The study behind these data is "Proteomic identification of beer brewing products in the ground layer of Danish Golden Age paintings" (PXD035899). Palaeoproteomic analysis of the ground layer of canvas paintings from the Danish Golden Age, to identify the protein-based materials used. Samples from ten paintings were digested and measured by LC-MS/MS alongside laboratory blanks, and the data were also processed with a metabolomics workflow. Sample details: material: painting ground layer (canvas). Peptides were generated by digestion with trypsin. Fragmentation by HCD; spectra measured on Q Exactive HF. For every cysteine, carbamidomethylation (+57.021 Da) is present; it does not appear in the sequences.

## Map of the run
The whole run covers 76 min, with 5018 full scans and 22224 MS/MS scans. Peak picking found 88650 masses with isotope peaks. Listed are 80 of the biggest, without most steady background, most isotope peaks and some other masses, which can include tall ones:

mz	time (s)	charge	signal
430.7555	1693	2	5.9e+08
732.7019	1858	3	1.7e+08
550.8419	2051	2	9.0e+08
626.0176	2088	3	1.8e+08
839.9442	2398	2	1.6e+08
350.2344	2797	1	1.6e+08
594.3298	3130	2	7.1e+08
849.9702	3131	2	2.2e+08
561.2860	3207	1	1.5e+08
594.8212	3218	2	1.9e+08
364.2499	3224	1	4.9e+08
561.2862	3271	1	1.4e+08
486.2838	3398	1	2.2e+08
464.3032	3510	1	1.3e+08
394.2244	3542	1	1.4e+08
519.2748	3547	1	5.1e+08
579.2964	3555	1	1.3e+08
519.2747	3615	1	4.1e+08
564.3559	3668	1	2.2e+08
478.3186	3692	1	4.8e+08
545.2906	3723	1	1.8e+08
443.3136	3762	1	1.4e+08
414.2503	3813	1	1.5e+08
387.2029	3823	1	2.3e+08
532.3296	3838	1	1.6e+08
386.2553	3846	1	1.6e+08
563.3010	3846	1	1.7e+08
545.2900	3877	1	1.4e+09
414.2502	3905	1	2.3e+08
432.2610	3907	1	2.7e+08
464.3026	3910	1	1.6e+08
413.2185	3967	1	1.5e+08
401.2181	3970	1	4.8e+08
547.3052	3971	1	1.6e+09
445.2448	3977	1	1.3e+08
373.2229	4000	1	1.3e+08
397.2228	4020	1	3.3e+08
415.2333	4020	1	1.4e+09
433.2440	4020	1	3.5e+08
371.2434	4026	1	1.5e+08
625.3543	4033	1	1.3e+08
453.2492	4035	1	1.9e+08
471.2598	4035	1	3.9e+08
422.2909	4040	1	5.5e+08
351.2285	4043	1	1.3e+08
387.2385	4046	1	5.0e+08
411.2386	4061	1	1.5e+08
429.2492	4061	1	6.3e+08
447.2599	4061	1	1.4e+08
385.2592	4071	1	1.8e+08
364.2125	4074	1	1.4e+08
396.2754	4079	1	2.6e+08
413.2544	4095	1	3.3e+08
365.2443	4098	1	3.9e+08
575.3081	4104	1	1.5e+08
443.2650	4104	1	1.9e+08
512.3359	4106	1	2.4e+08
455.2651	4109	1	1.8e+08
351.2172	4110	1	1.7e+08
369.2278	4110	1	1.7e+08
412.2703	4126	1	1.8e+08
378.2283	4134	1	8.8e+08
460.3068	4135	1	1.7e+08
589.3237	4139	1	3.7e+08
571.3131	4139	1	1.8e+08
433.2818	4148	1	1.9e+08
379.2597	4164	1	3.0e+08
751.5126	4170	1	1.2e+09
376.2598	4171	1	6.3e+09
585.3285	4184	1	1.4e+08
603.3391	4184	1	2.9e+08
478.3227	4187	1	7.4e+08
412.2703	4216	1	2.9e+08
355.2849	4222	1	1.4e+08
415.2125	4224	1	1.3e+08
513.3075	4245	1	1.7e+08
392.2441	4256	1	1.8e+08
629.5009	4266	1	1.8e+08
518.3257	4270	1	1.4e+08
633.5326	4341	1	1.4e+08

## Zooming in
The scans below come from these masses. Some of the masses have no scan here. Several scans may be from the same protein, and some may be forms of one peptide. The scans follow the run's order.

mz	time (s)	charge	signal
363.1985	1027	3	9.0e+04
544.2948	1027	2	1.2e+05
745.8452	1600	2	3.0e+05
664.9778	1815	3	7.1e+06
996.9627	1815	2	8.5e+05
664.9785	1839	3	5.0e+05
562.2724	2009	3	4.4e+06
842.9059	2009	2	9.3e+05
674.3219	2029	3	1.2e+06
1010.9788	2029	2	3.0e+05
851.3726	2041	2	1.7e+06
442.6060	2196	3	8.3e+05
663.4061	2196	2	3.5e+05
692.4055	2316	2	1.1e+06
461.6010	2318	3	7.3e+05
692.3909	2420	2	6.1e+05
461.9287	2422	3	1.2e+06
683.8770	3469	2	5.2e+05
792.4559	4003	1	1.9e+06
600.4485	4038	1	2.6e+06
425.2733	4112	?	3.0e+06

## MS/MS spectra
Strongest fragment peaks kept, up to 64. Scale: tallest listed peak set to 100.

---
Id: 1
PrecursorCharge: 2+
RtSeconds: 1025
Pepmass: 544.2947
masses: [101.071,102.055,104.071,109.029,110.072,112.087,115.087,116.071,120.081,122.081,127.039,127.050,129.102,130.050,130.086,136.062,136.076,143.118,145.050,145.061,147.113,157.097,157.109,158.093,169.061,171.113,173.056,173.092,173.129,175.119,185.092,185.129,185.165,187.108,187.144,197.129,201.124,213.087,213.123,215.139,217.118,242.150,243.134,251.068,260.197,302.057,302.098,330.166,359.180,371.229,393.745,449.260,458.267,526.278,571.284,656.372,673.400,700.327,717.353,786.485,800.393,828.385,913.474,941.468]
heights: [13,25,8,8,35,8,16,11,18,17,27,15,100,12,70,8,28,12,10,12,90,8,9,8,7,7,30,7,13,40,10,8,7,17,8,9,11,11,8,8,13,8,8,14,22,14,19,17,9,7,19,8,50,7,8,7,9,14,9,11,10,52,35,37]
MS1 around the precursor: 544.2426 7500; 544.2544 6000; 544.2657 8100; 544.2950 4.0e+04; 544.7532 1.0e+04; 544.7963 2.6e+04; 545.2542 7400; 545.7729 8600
Marked peaks:
101.071,Q immonium
102.055,E immonium
112.087,R-NH3 immonium
129.102,y1-H2O
130.086,y1-NH3
145.061,a2
147.113,y1
173.056,b2
260.197,y2
302.098,b3
371.229,y3-NH3
393.745,y6(2+)
449.260,y7-H2O(2+)
458.267,y7(2+)
571.284,b5
656.372,y5-NH3
673.400,y5
700.327,b6
786.485,y6
800.393,a7
828.385,b7
913.474,a8
941.468,b8
Suggested sequence: GDELREQLK
Est. probability: 99%
Other possibilities: none

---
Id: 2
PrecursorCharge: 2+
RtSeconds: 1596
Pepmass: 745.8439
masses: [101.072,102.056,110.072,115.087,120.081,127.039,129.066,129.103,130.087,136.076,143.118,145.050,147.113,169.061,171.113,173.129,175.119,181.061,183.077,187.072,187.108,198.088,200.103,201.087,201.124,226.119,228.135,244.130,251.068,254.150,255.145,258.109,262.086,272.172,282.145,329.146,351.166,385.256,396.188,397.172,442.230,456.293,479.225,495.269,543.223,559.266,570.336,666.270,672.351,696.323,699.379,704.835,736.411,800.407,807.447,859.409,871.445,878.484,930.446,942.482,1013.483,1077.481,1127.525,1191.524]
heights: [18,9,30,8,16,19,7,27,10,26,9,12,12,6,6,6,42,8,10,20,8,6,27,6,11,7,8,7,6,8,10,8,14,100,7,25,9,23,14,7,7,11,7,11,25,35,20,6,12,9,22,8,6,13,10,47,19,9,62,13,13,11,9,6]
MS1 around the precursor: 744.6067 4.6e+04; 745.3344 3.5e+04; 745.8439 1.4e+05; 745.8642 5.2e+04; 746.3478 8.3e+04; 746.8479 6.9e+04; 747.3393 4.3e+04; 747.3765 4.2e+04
Marked peaks:
102.056,a1
143.118,internal GL-CO
169.061,b2-H2O
171.113,internal GL
175.119,y1
187.072,b2
228.135,internal LN
255.145,y2-NH3
262.086,internal NM(+15.99)
272.172,y2
282.145,b3-H2O
385.256,y3
396.188,b4-H2O
397.172,b4-NH3
456.293,y4
543.223,b5-H2O
570.336,y5
699.379,y6
859.409,y7
930.446,y8
1013.483,y9-CH4SO
1077.481,y9
1127.525,y10-CH4SO
1191.524,y10
Suggested sequence: EGLNM(+15.99)ACENALPR
Est. probability: 99%
Other possibilities: none

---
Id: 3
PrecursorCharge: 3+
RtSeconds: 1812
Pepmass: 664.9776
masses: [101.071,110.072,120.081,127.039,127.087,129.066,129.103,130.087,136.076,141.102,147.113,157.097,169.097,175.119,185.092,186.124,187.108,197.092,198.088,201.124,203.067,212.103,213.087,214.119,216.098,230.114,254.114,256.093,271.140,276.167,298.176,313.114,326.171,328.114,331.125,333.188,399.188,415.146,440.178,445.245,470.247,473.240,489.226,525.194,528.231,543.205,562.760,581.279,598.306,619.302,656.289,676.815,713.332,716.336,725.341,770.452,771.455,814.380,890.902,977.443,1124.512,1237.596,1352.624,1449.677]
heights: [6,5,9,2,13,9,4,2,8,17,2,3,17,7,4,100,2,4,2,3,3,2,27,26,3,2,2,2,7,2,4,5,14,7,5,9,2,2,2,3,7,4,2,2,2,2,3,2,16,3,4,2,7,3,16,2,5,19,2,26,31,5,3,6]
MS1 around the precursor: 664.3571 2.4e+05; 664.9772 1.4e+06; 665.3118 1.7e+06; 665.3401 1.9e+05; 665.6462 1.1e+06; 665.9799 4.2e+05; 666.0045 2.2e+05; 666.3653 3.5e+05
Marked peaks:
101.071,Q immonium
110.072,H immonium
120.081,F immonium
129.066,internal GA
129.103,internal VG-CO
136.076,Y immonium
157.097,internal VG
175.119,y1
185.092,internal DP-CO
186.124,a2
197.092,b2-NH3
198.088,internal GAS-H2O
203.067,internal SD
213.087,internal DP
214.119,b2
216.098,internal GAS
254.114,b3-NH3
271.140,b3
276.167,y2
326.171,internal PDI
328.114,internal DPD
331.125,internal GASD
333.188,y3
415.146,internal SDPD
470.247,y4
473.240,internal PDIF
489.226,y8(2+)
562.760,y9(2+)
581.279,y5-NH3
598.306,y5
619.302,y10(2+)
676.815,y11(2+)
713.332,y6
716.336,y12-H2O(2+)
725.341,y12(2+)
814.380,y7
977.443,y8
1124.512,y9
1237.596,y10
1352.624,y11
1449.677,y12
Suggested sequence: NVGASDPDIFYTDQHGTR
Est. probability: 99%
Other possibilities: none

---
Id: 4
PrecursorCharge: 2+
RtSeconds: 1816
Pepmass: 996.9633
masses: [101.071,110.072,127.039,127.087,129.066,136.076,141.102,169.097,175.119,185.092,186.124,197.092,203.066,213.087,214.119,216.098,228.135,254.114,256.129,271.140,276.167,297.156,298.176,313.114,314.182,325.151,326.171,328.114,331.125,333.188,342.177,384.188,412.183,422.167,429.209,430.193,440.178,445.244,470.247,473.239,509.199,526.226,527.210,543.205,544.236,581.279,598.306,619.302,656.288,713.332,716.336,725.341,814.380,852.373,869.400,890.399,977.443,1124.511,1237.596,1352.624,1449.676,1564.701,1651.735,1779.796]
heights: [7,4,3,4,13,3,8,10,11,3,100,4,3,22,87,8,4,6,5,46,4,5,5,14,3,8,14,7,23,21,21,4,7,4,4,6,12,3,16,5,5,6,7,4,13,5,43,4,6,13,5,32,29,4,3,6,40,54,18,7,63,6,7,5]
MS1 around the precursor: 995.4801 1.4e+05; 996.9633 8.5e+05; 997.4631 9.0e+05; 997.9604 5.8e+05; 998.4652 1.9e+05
Same neutral mass as scan 3, in a different charge state and at about the same time. The peaks in common include that scan's y7, y8, y9, y10, y10(2+), y11, y12 and y12(2+).
Marked peaks:
101.071,Q immonium
110.072,H immonium
129.066,internal GA
136.076,Y immonium
175.119,y1
185.092,internal DP-CO
186.124,a2
197.092,b2-NH3
203.066,internal SD
213.087,internal DP
214.119,b2
216.098,internal GAS
228.135,internal VGA
254.114,b3-NH3
271.140,b3
276.167,y2
314.182,a4
325.151,b4-NH3
326.171,internal PDI
328.114,internal DPD
331.125,internal GASD
333.188,y3
342.177,b4
412.183,b5-NH3
429.209,b5
470.247,y4
473.239,internal PDIF
526.226,b6-H2O
527.210,b6-NH3
544.236,b6
581.279,y5-NH3
598.306,y5
619.302,y10(2+)
713.332,y6
716.336,y12-H2O(2+)
725.341,y12(2+)
814.380,y7
852.373,b9-NH3
869.400,b9
890.399,y16(2+)
977.443,y8
1124.511,y9
1237.596,y10
1352.624,y11
1449.676,y12
1564.701,y13
1651.735,y14
1779.796,y16
Suggested sequence: NVGASDPDIFYTDQHGTR
Est. probability: 99%
Other possibilities: none

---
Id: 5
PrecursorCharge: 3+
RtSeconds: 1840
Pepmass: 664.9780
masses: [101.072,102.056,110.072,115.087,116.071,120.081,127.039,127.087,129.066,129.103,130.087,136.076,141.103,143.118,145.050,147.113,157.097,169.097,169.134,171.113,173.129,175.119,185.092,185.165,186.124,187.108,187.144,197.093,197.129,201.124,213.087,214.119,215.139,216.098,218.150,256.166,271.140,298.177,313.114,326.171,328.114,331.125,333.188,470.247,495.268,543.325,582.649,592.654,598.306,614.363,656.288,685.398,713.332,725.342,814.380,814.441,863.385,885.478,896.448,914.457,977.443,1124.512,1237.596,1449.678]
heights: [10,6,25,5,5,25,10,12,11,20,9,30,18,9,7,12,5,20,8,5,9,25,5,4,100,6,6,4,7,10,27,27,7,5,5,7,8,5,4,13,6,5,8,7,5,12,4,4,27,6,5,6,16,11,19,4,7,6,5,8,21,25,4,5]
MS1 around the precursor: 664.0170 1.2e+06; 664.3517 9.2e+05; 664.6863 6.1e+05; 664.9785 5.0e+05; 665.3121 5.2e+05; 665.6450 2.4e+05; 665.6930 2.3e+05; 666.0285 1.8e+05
The same neutral mass as scan 4, at another charge and at about the same time. The peaks in common include that scan's y5, y6, y7, y8, y9, y10, y12 and y12(2+).
Marked peaks:
101.072,Q immonium
110.072,H immonium
120.081,F immonium
129.066,internal GA
129.103,internal VG-CO
136.076,Y immonium
157.097,internal VG
175.119,y1
185.092,internal DP-CO
186.124,a2
197.093,b2-NH3
213.087,internal DP
214.119,b2
216.098,internal GAS
271.140,b3
326.171,internal PDI
328.114,internal DPD
331.125,internal GASD
333.188,y3
470.247,y4
598.306,y5
713.332,y6
725.342,y12(2+)
814.380,y7
977.443,y8
1124.512,y9
1237.596,y10
1449.678,y12
Suggested sequence: NVGASDPDIFYTDQHGTR
Est. probability: 99%
Other possibilities: none

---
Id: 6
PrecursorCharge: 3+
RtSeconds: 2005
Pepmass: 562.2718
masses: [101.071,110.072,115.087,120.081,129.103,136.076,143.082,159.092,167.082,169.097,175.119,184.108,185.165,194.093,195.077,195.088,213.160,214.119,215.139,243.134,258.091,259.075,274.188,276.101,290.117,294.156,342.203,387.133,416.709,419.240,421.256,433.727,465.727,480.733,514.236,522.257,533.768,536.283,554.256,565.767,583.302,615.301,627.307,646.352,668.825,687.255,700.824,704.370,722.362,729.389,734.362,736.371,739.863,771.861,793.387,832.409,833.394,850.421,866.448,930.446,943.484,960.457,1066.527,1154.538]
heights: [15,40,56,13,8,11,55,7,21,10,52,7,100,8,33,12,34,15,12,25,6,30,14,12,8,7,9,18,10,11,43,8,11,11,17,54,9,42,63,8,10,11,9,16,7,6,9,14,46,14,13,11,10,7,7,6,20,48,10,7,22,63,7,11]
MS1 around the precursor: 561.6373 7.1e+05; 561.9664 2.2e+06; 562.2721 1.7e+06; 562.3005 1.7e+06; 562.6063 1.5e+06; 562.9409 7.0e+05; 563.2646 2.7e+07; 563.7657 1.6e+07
Marked peaks:
110.072,H immonium
115.087,a2
120.081,F immonium
143.082,b2
159.092,W immonium
175.119,y1
214.119,b3
290.117,internal AAM(+15.99)
294.156,internal VGH
419.240,y3
480.733,y7(2+)
627.307,y10(2+)
668.825,y11-CH4SO(2+)
700.824,y11(2+)
734.362,y5
739.863,y13-CH4SO(2+)
771.861,y13(2+)
960.457,y7
1154.538,y9
Suggested sequence: AAAAM(+15.99)VGHPEWEFPR
Est. probability: 99%
Other possibilities: none
Likely also present: QM(+15.99)QWDFVR, 2+, precursor 563.27. Ions: y2 274.188, b2 276.101, y3 421.256, y4 536.283, y5 722.362, y6 850.421

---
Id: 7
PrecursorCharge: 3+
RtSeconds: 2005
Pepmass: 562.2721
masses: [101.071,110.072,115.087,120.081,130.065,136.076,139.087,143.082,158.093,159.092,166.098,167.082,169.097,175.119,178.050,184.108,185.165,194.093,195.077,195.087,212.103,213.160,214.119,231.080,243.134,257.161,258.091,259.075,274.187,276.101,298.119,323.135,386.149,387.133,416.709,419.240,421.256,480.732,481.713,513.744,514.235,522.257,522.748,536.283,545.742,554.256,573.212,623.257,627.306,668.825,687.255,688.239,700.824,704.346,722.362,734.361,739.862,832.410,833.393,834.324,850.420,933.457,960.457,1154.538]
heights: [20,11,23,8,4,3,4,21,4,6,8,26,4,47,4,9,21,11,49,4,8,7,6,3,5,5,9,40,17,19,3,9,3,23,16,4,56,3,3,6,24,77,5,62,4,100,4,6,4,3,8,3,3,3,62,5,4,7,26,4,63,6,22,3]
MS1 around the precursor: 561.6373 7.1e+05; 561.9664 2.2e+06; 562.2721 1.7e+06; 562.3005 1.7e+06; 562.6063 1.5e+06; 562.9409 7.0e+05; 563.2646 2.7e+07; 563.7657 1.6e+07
The same precursor as scan 6 and at about the same time. Recurring here: scan 6's y1, y3, y5, y7, y7(2+), y9, y10(2+) and y11(2+).
Marked peaks:
110.072,H immonium
115.087,a2
120.081,F immonium
143.082,b2
158.093,y1-NH3
159.092,W immonium
175.119,y1
214.119,b3
419.240,y3
480.732,y7(2+)
627.306,y10(2+)
668.825,y11-CH4SO(2+)
700.824,y11(2+)
734.361,y5
960.457,y7
1154.538,y9
Suggested sequence: AAAAM(+15.99)VGHPEWEFPR
Est. probability: 99%
Other possibilities: none
Likely also present: QM(+15.99)QWDFVR, 2+, precursor 563.27. Ions: y2 274.187, b2 276.101, y3 421.256, y4 536.283, y5 722.362, y6 850.420

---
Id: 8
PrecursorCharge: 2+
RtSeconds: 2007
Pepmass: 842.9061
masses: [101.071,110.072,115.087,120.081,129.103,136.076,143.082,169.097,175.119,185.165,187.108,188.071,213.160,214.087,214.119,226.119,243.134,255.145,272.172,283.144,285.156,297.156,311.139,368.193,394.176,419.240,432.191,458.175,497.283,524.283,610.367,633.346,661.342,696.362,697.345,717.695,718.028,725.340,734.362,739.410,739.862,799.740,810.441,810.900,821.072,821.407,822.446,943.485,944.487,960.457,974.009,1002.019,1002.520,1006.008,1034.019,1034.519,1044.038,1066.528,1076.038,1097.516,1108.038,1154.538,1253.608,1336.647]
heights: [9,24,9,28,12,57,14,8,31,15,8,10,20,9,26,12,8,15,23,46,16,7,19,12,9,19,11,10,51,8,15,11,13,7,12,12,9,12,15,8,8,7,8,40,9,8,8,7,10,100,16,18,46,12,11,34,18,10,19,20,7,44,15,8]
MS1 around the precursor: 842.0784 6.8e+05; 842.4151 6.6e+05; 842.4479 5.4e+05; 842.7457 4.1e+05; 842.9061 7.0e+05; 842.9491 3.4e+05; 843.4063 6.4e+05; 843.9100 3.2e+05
Same neutral mass as scan 7, in a different charge state and at about the same time. The peaks in common include scan 7's b2, b3, y1, y3, y5, y7 and y9.
Marked peaks:
110.072,H immonium
115.087,a2
120.081,F immonium
143.082,b2
175.119,y1
214.119,b3
255.145,y2-NH3
272.172,y2
285.156,b4
368.193,b5-CH4SO
419.240,y3
432.191,b5
524.283,b7-CH4SO
661.342,b8-CH4SO
697.345,a8
725.340,b8
734.362,y5
810.900,p-CH4SO(2+)
960.457,y7
1097.516,y8
1154.538,y9
1253.608,y10
1336.647,y11-CH4SO
Suggested sequence: AAAAM(+15.99)VGHPEWEFPR
Est. probability: 99%
Other possibilities: none

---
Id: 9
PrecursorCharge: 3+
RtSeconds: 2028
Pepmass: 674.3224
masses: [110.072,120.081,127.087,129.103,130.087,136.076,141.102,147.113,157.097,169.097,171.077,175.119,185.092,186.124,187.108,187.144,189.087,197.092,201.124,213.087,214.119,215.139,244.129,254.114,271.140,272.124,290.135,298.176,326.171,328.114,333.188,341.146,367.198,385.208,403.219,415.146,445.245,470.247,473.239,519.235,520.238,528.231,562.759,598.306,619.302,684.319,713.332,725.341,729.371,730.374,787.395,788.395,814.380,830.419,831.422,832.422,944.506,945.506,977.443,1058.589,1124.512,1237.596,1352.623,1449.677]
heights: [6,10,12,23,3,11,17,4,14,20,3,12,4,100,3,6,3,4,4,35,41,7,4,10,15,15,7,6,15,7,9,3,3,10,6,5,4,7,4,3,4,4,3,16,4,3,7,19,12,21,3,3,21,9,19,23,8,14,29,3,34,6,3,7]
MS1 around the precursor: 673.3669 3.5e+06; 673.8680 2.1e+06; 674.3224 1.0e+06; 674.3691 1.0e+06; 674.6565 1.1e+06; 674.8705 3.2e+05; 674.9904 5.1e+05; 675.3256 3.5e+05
Marked peaks:
110.072,H immonium
120.081,F immonium
129.103,internal VG-CO
136.076,Y immonium
157.097,internal VG
169.097,internal VS-H2O
175.119,y1
185.092,internal DP-CO
186.124,a2
187.108,internal VS
197.092,b2-NH3
213.087,internal DP
214.119,b2
244.129,internal GVS
254.114,b3-NH3
271.140,b3
326.171,internal PDI
328.114,internal DPD
333.188,y3
415.146,internal SDPD
470.247,y4
473.239,internal PDIF
562.759,y9(2+)
598.306,y5
619.302,y10(2+)
713.332,y6
725.341,y12(2+)
814.380,y7
977.443,y8
1124.512,y9
1237.596,y10
1352.623,y11
1449.677,y12
Suggested sequence: NVGVSDPDIFYTDQHGTR
Est. probability: 99%
Other possibilities: none

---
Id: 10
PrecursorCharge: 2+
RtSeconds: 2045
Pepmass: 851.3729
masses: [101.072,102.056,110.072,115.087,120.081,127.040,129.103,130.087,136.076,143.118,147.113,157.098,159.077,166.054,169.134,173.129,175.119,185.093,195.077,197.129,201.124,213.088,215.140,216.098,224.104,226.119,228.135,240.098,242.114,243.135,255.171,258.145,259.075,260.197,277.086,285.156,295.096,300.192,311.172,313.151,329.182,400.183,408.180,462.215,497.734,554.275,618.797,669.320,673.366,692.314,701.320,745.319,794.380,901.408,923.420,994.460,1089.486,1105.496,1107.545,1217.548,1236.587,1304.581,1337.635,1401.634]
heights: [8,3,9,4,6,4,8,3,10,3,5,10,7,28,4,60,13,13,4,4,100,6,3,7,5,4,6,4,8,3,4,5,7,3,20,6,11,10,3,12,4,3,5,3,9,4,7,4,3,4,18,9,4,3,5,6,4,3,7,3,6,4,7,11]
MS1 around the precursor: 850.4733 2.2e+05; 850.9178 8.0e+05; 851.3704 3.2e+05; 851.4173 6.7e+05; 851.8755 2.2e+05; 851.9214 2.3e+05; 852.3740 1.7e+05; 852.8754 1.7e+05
Marked peaks: nothing assigned
Suggested sequence: unassigned

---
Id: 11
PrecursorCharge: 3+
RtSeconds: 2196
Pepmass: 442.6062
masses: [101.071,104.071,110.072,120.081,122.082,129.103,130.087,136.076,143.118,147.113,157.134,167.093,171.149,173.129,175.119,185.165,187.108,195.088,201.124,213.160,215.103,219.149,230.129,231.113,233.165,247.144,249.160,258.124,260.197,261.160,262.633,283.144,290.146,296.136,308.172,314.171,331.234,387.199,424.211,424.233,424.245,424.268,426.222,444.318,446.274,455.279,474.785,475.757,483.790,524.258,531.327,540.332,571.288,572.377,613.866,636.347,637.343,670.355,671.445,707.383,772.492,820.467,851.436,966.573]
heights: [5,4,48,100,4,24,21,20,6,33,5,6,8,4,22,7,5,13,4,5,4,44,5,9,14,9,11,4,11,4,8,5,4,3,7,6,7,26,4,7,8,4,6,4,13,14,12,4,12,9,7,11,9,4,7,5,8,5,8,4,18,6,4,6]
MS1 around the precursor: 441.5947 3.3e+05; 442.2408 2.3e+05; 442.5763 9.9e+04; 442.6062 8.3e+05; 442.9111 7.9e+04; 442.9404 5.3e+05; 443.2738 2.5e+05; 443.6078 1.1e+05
Marked peaks:
101.071,Q immonium
110.072,H immonium
120.081,F immonium
129.103,y1-H2O
130.087,y1-NH3
147.113,y1
167.093,internal GH-CO
173.129,internal TV-CO
195.088,internal GH
201.124,internal TV
219.149,a2
233.165,internal FL-CO
247.144,b2
260.197,y2
261.160,internal FL
296.136,internal GHT
308.172,internal LGH
331.234,y3
444.318,y4
446.274,y8-H2O(2+)
455.279,y8(2+)
474.785,y9-H2O(2+)
483.790,y9(2+)
531.327,y10-H2O(2+)
540.332,y10(2+)
572.377,y5
613.866,y11(2+)
637.343,b6-H2O
671.445,y6
772.492,y7
966.573,y9
Suggested sequence: VFLGHTVQLAIK
Est. probability: 99%
Other possibilities: none

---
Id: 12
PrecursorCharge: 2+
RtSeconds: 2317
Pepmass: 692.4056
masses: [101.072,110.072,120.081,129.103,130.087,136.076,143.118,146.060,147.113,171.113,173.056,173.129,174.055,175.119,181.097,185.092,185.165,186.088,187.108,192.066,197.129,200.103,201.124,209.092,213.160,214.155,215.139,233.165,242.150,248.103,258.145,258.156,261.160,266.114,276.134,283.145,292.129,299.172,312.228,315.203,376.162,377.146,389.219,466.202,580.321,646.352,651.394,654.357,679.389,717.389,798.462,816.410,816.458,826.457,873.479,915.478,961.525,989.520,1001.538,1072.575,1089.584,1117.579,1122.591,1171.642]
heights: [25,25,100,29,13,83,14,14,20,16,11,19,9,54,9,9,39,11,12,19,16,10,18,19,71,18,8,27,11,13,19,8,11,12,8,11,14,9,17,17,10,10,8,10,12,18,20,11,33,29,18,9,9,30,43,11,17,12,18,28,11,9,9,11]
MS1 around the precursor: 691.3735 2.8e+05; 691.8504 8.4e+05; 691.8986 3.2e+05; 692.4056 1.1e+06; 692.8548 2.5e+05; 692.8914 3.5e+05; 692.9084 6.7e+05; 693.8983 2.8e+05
Marked peaks: nothing assigned
Suggested sequence: unassigned

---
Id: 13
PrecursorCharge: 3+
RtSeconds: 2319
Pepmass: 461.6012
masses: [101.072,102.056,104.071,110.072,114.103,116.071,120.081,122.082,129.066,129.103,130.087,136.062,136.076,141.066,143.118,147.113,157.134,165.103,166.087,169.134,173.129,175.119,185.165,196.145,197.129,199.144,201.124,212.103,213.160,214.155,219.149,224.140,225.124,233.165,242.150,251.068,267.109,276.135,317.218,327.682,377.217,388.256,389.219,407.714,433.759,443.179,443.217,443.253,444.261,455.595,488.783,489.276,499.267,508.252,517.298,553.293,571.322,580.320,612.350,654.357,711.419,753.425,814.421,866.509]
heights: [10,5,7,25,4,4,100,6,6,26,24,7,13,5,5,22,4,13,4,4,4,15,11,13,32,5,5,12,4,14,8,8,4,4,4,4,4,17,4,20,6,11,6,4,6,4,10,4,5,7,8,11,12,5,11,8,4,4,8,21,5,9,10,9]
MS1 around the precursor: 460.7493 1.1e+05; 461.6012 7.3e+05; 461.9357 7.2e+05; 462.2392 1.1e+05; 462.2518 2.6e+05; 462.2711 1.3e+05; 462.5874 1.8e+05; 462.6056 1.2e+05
Marked peaks:
101.072,a1
102.056,E immonium
110.072,H immonium
120.081,F immonium
129.066,internal AG
129.103,y1-H2O
130.087,y1-NH3
147.113,y1
185.165,internal LV-CO
213.160,internal LV
214.155,a2
224.140,b2-H2O
225.124,b2-NH3
242.150,b2
267.109,internal HE
276.135,internal FQ
317.218,y3
327.682,y6(2+)
377.217,y7(2+)
388.256,y4
389.219,b3
433.759,y8(2+)
455.595,p-H2O(3+)
488.783,y9-H2O(2+)
489.276,y9-NH3(2+)
499.267,b4-H2O
517.298,y5
553.293,b10-H2O(2+)
571.322,y10(2+)
612.350,b5-H2O
654.357,y6
711.419,b6-H2O
753.425,y7
866.509,y8
Suggested sequence: QLFQLVHEAGLK
Est. probability: 99%
Other possibilities: none

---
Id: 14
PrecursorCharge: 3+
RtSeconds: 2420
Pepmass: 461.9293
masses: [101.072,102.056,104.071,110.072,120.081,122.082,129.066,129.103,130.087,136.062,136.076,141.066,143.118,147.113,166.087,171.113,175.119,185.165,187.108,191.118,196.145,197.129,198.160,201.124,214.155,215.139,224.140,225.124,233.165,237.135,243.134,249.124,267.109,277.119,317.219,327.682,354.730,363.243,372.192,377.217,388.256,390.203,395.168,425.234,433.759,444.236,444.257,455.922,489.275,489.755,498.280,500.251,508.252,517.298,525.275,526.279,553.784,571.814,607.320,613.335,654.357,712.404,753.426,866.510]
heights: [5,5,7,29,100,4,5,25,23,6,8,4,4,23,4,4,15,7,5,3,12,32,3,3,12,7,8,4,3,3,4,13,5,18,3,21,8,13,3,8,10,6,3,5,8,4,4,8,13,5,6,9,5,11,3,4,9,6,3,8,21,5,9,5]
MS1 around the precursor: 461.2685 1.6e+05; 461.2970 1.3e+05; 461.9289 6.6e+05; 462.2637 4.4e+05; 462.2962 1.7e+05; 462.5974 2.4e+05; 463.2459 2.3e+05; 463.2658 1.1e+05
Marked peaks:
101.072,a1
102.056,E immonium
110.072,H immonium
120.081,F immonium
129.066,internal AG
129.103,y1-H2O
130.087,y1-NH3
143.118,internal GL-CO
147.113,y1
171.113,internal GL
214.155,a2
215.139,internal EL-CO
224.140,b2-H2O
225.124,b2-NH3
237.135,internal VH
243.134,internal EL
249.124,internal FE-CO
267.109,internal HE
277.119,internal FE
317.219,y3
327.682,y6(2+)
372.192,b3-NH3
377.217,y7(2+)
388.256,y4
390.203,internal LFE
395.168,internal HEAG
425.234,b7-H2O(2+)
433.759,y8(2+)
455.922,p-H2O(3+)
489.275,y9-H2O(2+)
489.755,b8-H2O(2+)
498.280,y9(2+)
500.251,b4-H2O
517.298,y5
525.275,b9-H2O(2+)
553.784,b10-H2O(2+)
571.814,y10(2+)
613.335,b5-H2O
654.357,y6
712.404,b6-H2O
753.426,y7
866.510,y8
Suggested sequence: QLFELVHEAGLK
Est. probability: 99%
Other possibilities: none

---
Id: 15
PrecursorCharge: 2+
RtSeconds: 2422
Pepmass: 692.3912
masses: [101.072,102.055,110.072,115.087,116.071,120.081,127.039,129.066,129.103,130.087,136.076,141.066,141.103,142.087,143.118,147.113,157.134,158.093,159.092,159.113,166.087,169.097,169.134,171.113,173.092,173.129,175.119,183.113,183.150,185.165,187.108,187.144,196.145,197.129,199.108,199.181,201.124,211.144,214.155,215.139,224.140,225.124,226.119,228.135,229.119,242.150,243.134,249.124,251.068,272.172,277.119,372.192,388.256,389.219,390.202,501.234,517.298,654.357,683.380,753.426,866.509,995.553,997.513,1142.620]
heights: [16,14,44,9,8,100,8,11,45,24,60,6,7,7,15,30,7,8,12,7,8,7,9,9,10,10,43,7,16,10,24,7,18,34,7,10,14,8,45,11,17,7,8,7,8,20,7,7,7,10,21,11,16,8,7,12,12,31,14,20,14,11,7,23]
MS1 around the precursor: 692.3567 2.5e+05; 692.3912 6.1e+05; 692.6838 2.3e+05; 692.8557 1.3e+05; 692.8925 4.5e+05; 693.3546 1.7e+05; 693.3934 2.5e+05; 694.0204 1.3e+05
Same neutral mass as scan 14, in a different charge state and at about the same time. The peaks in common include that scan's y1, y4, y5, y6, y7 and y8.
Marked peaks:
101.072,a1
102.055,E immonium
110.072,H immonium
120.081,F immonium
129.066,internal AG
129.103,y1-H2O
130.087,y1-NH3
143.118,internal GL-CO
147.113,y1
171.113,internal GL
214.155,a2
215.139,internal EL-CO
224.140,b2-H2O
225.124,b2-NH3
242.150,b2
243.134,internal EL
249.124,internal FE-CO
277.119,internal FE
372.192,b3-NH3
388.256,y4
389.219,b3
390.202,internal LFE
501.234,b4-NH3
517.298,y5
654.357,y6
683.380,p-H2O(2+)
753.426,y7
866.509,y8
995.553,y9
1142.620,y10
Suggested sequence: QLFELVHEAGLK
Est. probability: 99%
Other possibilities: none

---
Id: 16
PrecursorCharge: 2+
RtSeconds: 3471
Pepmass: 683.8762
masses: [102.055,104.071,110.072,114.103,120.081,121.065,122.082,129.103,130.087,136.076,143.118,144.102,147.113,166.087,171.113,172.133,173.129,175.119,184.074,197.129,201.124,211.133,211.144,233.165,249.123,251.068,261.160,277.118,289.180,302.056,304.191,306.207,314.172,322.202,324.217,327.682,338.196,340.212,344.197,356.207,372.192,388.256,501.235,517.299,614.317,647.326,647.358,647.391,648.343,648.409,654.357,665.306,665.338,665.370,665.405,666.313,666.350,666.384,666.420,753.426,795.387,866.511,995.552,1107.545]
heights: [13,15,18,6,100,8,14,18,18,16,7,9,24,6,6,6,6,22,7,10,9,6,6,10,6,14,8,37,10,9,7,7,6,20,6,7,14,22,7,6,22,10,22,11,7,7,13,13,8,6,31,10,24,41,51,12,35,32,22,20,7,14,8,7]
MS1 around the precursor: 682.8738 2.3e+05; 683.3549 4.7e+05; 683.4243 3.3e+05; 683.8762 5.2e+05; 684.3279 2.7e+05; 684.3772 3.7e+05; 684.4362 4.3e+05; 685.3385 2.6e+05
Against scan 14, the neutral mass is about 17.03 Da lighter. Recurring here: scan 14's y1, y4, y5, y6, y6(2+), y7 and y8.
Marked peaks:
102.055,E immonium
110.072,H immonium
120.081,F immonium
129.103,y1-H2O
130.087,y1-NH3
147.113,y1
197.129,a2
327.682,y6(2+)
344.197,a3
372.192,b3
388.256,y4
501.235,b4
517.299,y5
614.317,b5
654.357,y6
753.426,y7
866.511,y8
995.552,y9
1107.545,b10
Suggested sequence: (-17.03)-QLFELVHEAGLK
Est. probability: 99%
Other possibilities: none

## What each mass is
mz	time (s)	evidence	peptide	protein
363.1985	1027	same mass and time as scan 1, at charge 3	GDELREQLK	a variant or close relative of Beta-amylase (A0A9R1KF13)
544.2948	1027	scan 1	GDELREQLK	a variant or close relative of Beta-amylase (A0A9R1KF13)
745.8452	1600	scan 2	EGLNM(+15.99)ACENALPR	a variant or close relative of Beta-amylase (A0A9R1KF13)
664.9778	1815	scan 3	NVGASDPDIFYTDQHGTR	a variant or close relative of Beta-amylase (A0A9R1KF13)
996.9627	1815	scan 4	NVGASDPDIFYTDQHGTR	a variant or close relative of Beta-amylase (A0A9R1KF13)
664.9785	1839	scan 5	NVGASDPDIFYTDQHGTR	a variant or close relative of Beta-amylase (A0A9R1KF13)
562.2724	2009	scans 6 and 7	AAAAM(+15.99)VGHPEWEFPR	a variant or close relative of Beta-amylase (A0A9R1KF13)
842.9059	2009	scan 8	AAAAM(+15.99)VGHPEWEFPR	a variant or close relative of Beta-amylase (A0A9R1KF13)
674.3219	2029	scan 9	NVGVSDPDIFYTDQHGTR	a variant or close relative of Beta-amylase (A0A9R1KF13)
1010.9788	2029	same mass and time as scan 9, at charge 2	NVGVSDPDIFYTDQHGTR	a variant or close relative of Beta-amylase (A0A9R1KF13)
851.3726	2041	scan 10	not assigned	-
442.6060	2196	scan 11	VFLGHTVQLAIK	a variant or close relative of Beta-amylase (A0A9R1KF13)
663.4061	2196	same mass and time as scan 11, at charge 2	VFLGHTVQLAIK	a variant or close relative of Beta-amylase (A0A9R1KF13)
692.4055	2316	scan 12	not assigned	-
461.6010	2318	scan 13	QLFQLVHEAGLK	a variant or close relative of Beta-amylase (A0A9R1KF13)
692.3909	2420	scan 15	QLFELVHEAGLK	a variant or close relative of Beta-amylase (A0A9R1KF13)
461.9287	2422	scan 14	QLFELVHEAGLK	a variant or close relative of Beta-amylase (A0A9R1KF13)
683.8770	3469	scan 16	(-17.03)-QLFELVHEAGLK	a variant or close relative of Beta-amylase (A0A9R1KF13)
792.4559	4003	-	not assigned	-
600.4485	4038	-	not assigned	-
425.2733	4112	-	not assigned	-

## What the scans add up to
- Scans 1, 2, 3, 4, 5, 6, 7, 8, 9, 11, 13, 14, 15 and 16: 8 peptides of Beta-amylase (CFC21_059911, A0A9R1KF13, Triticum aestivum) or of its close relatives.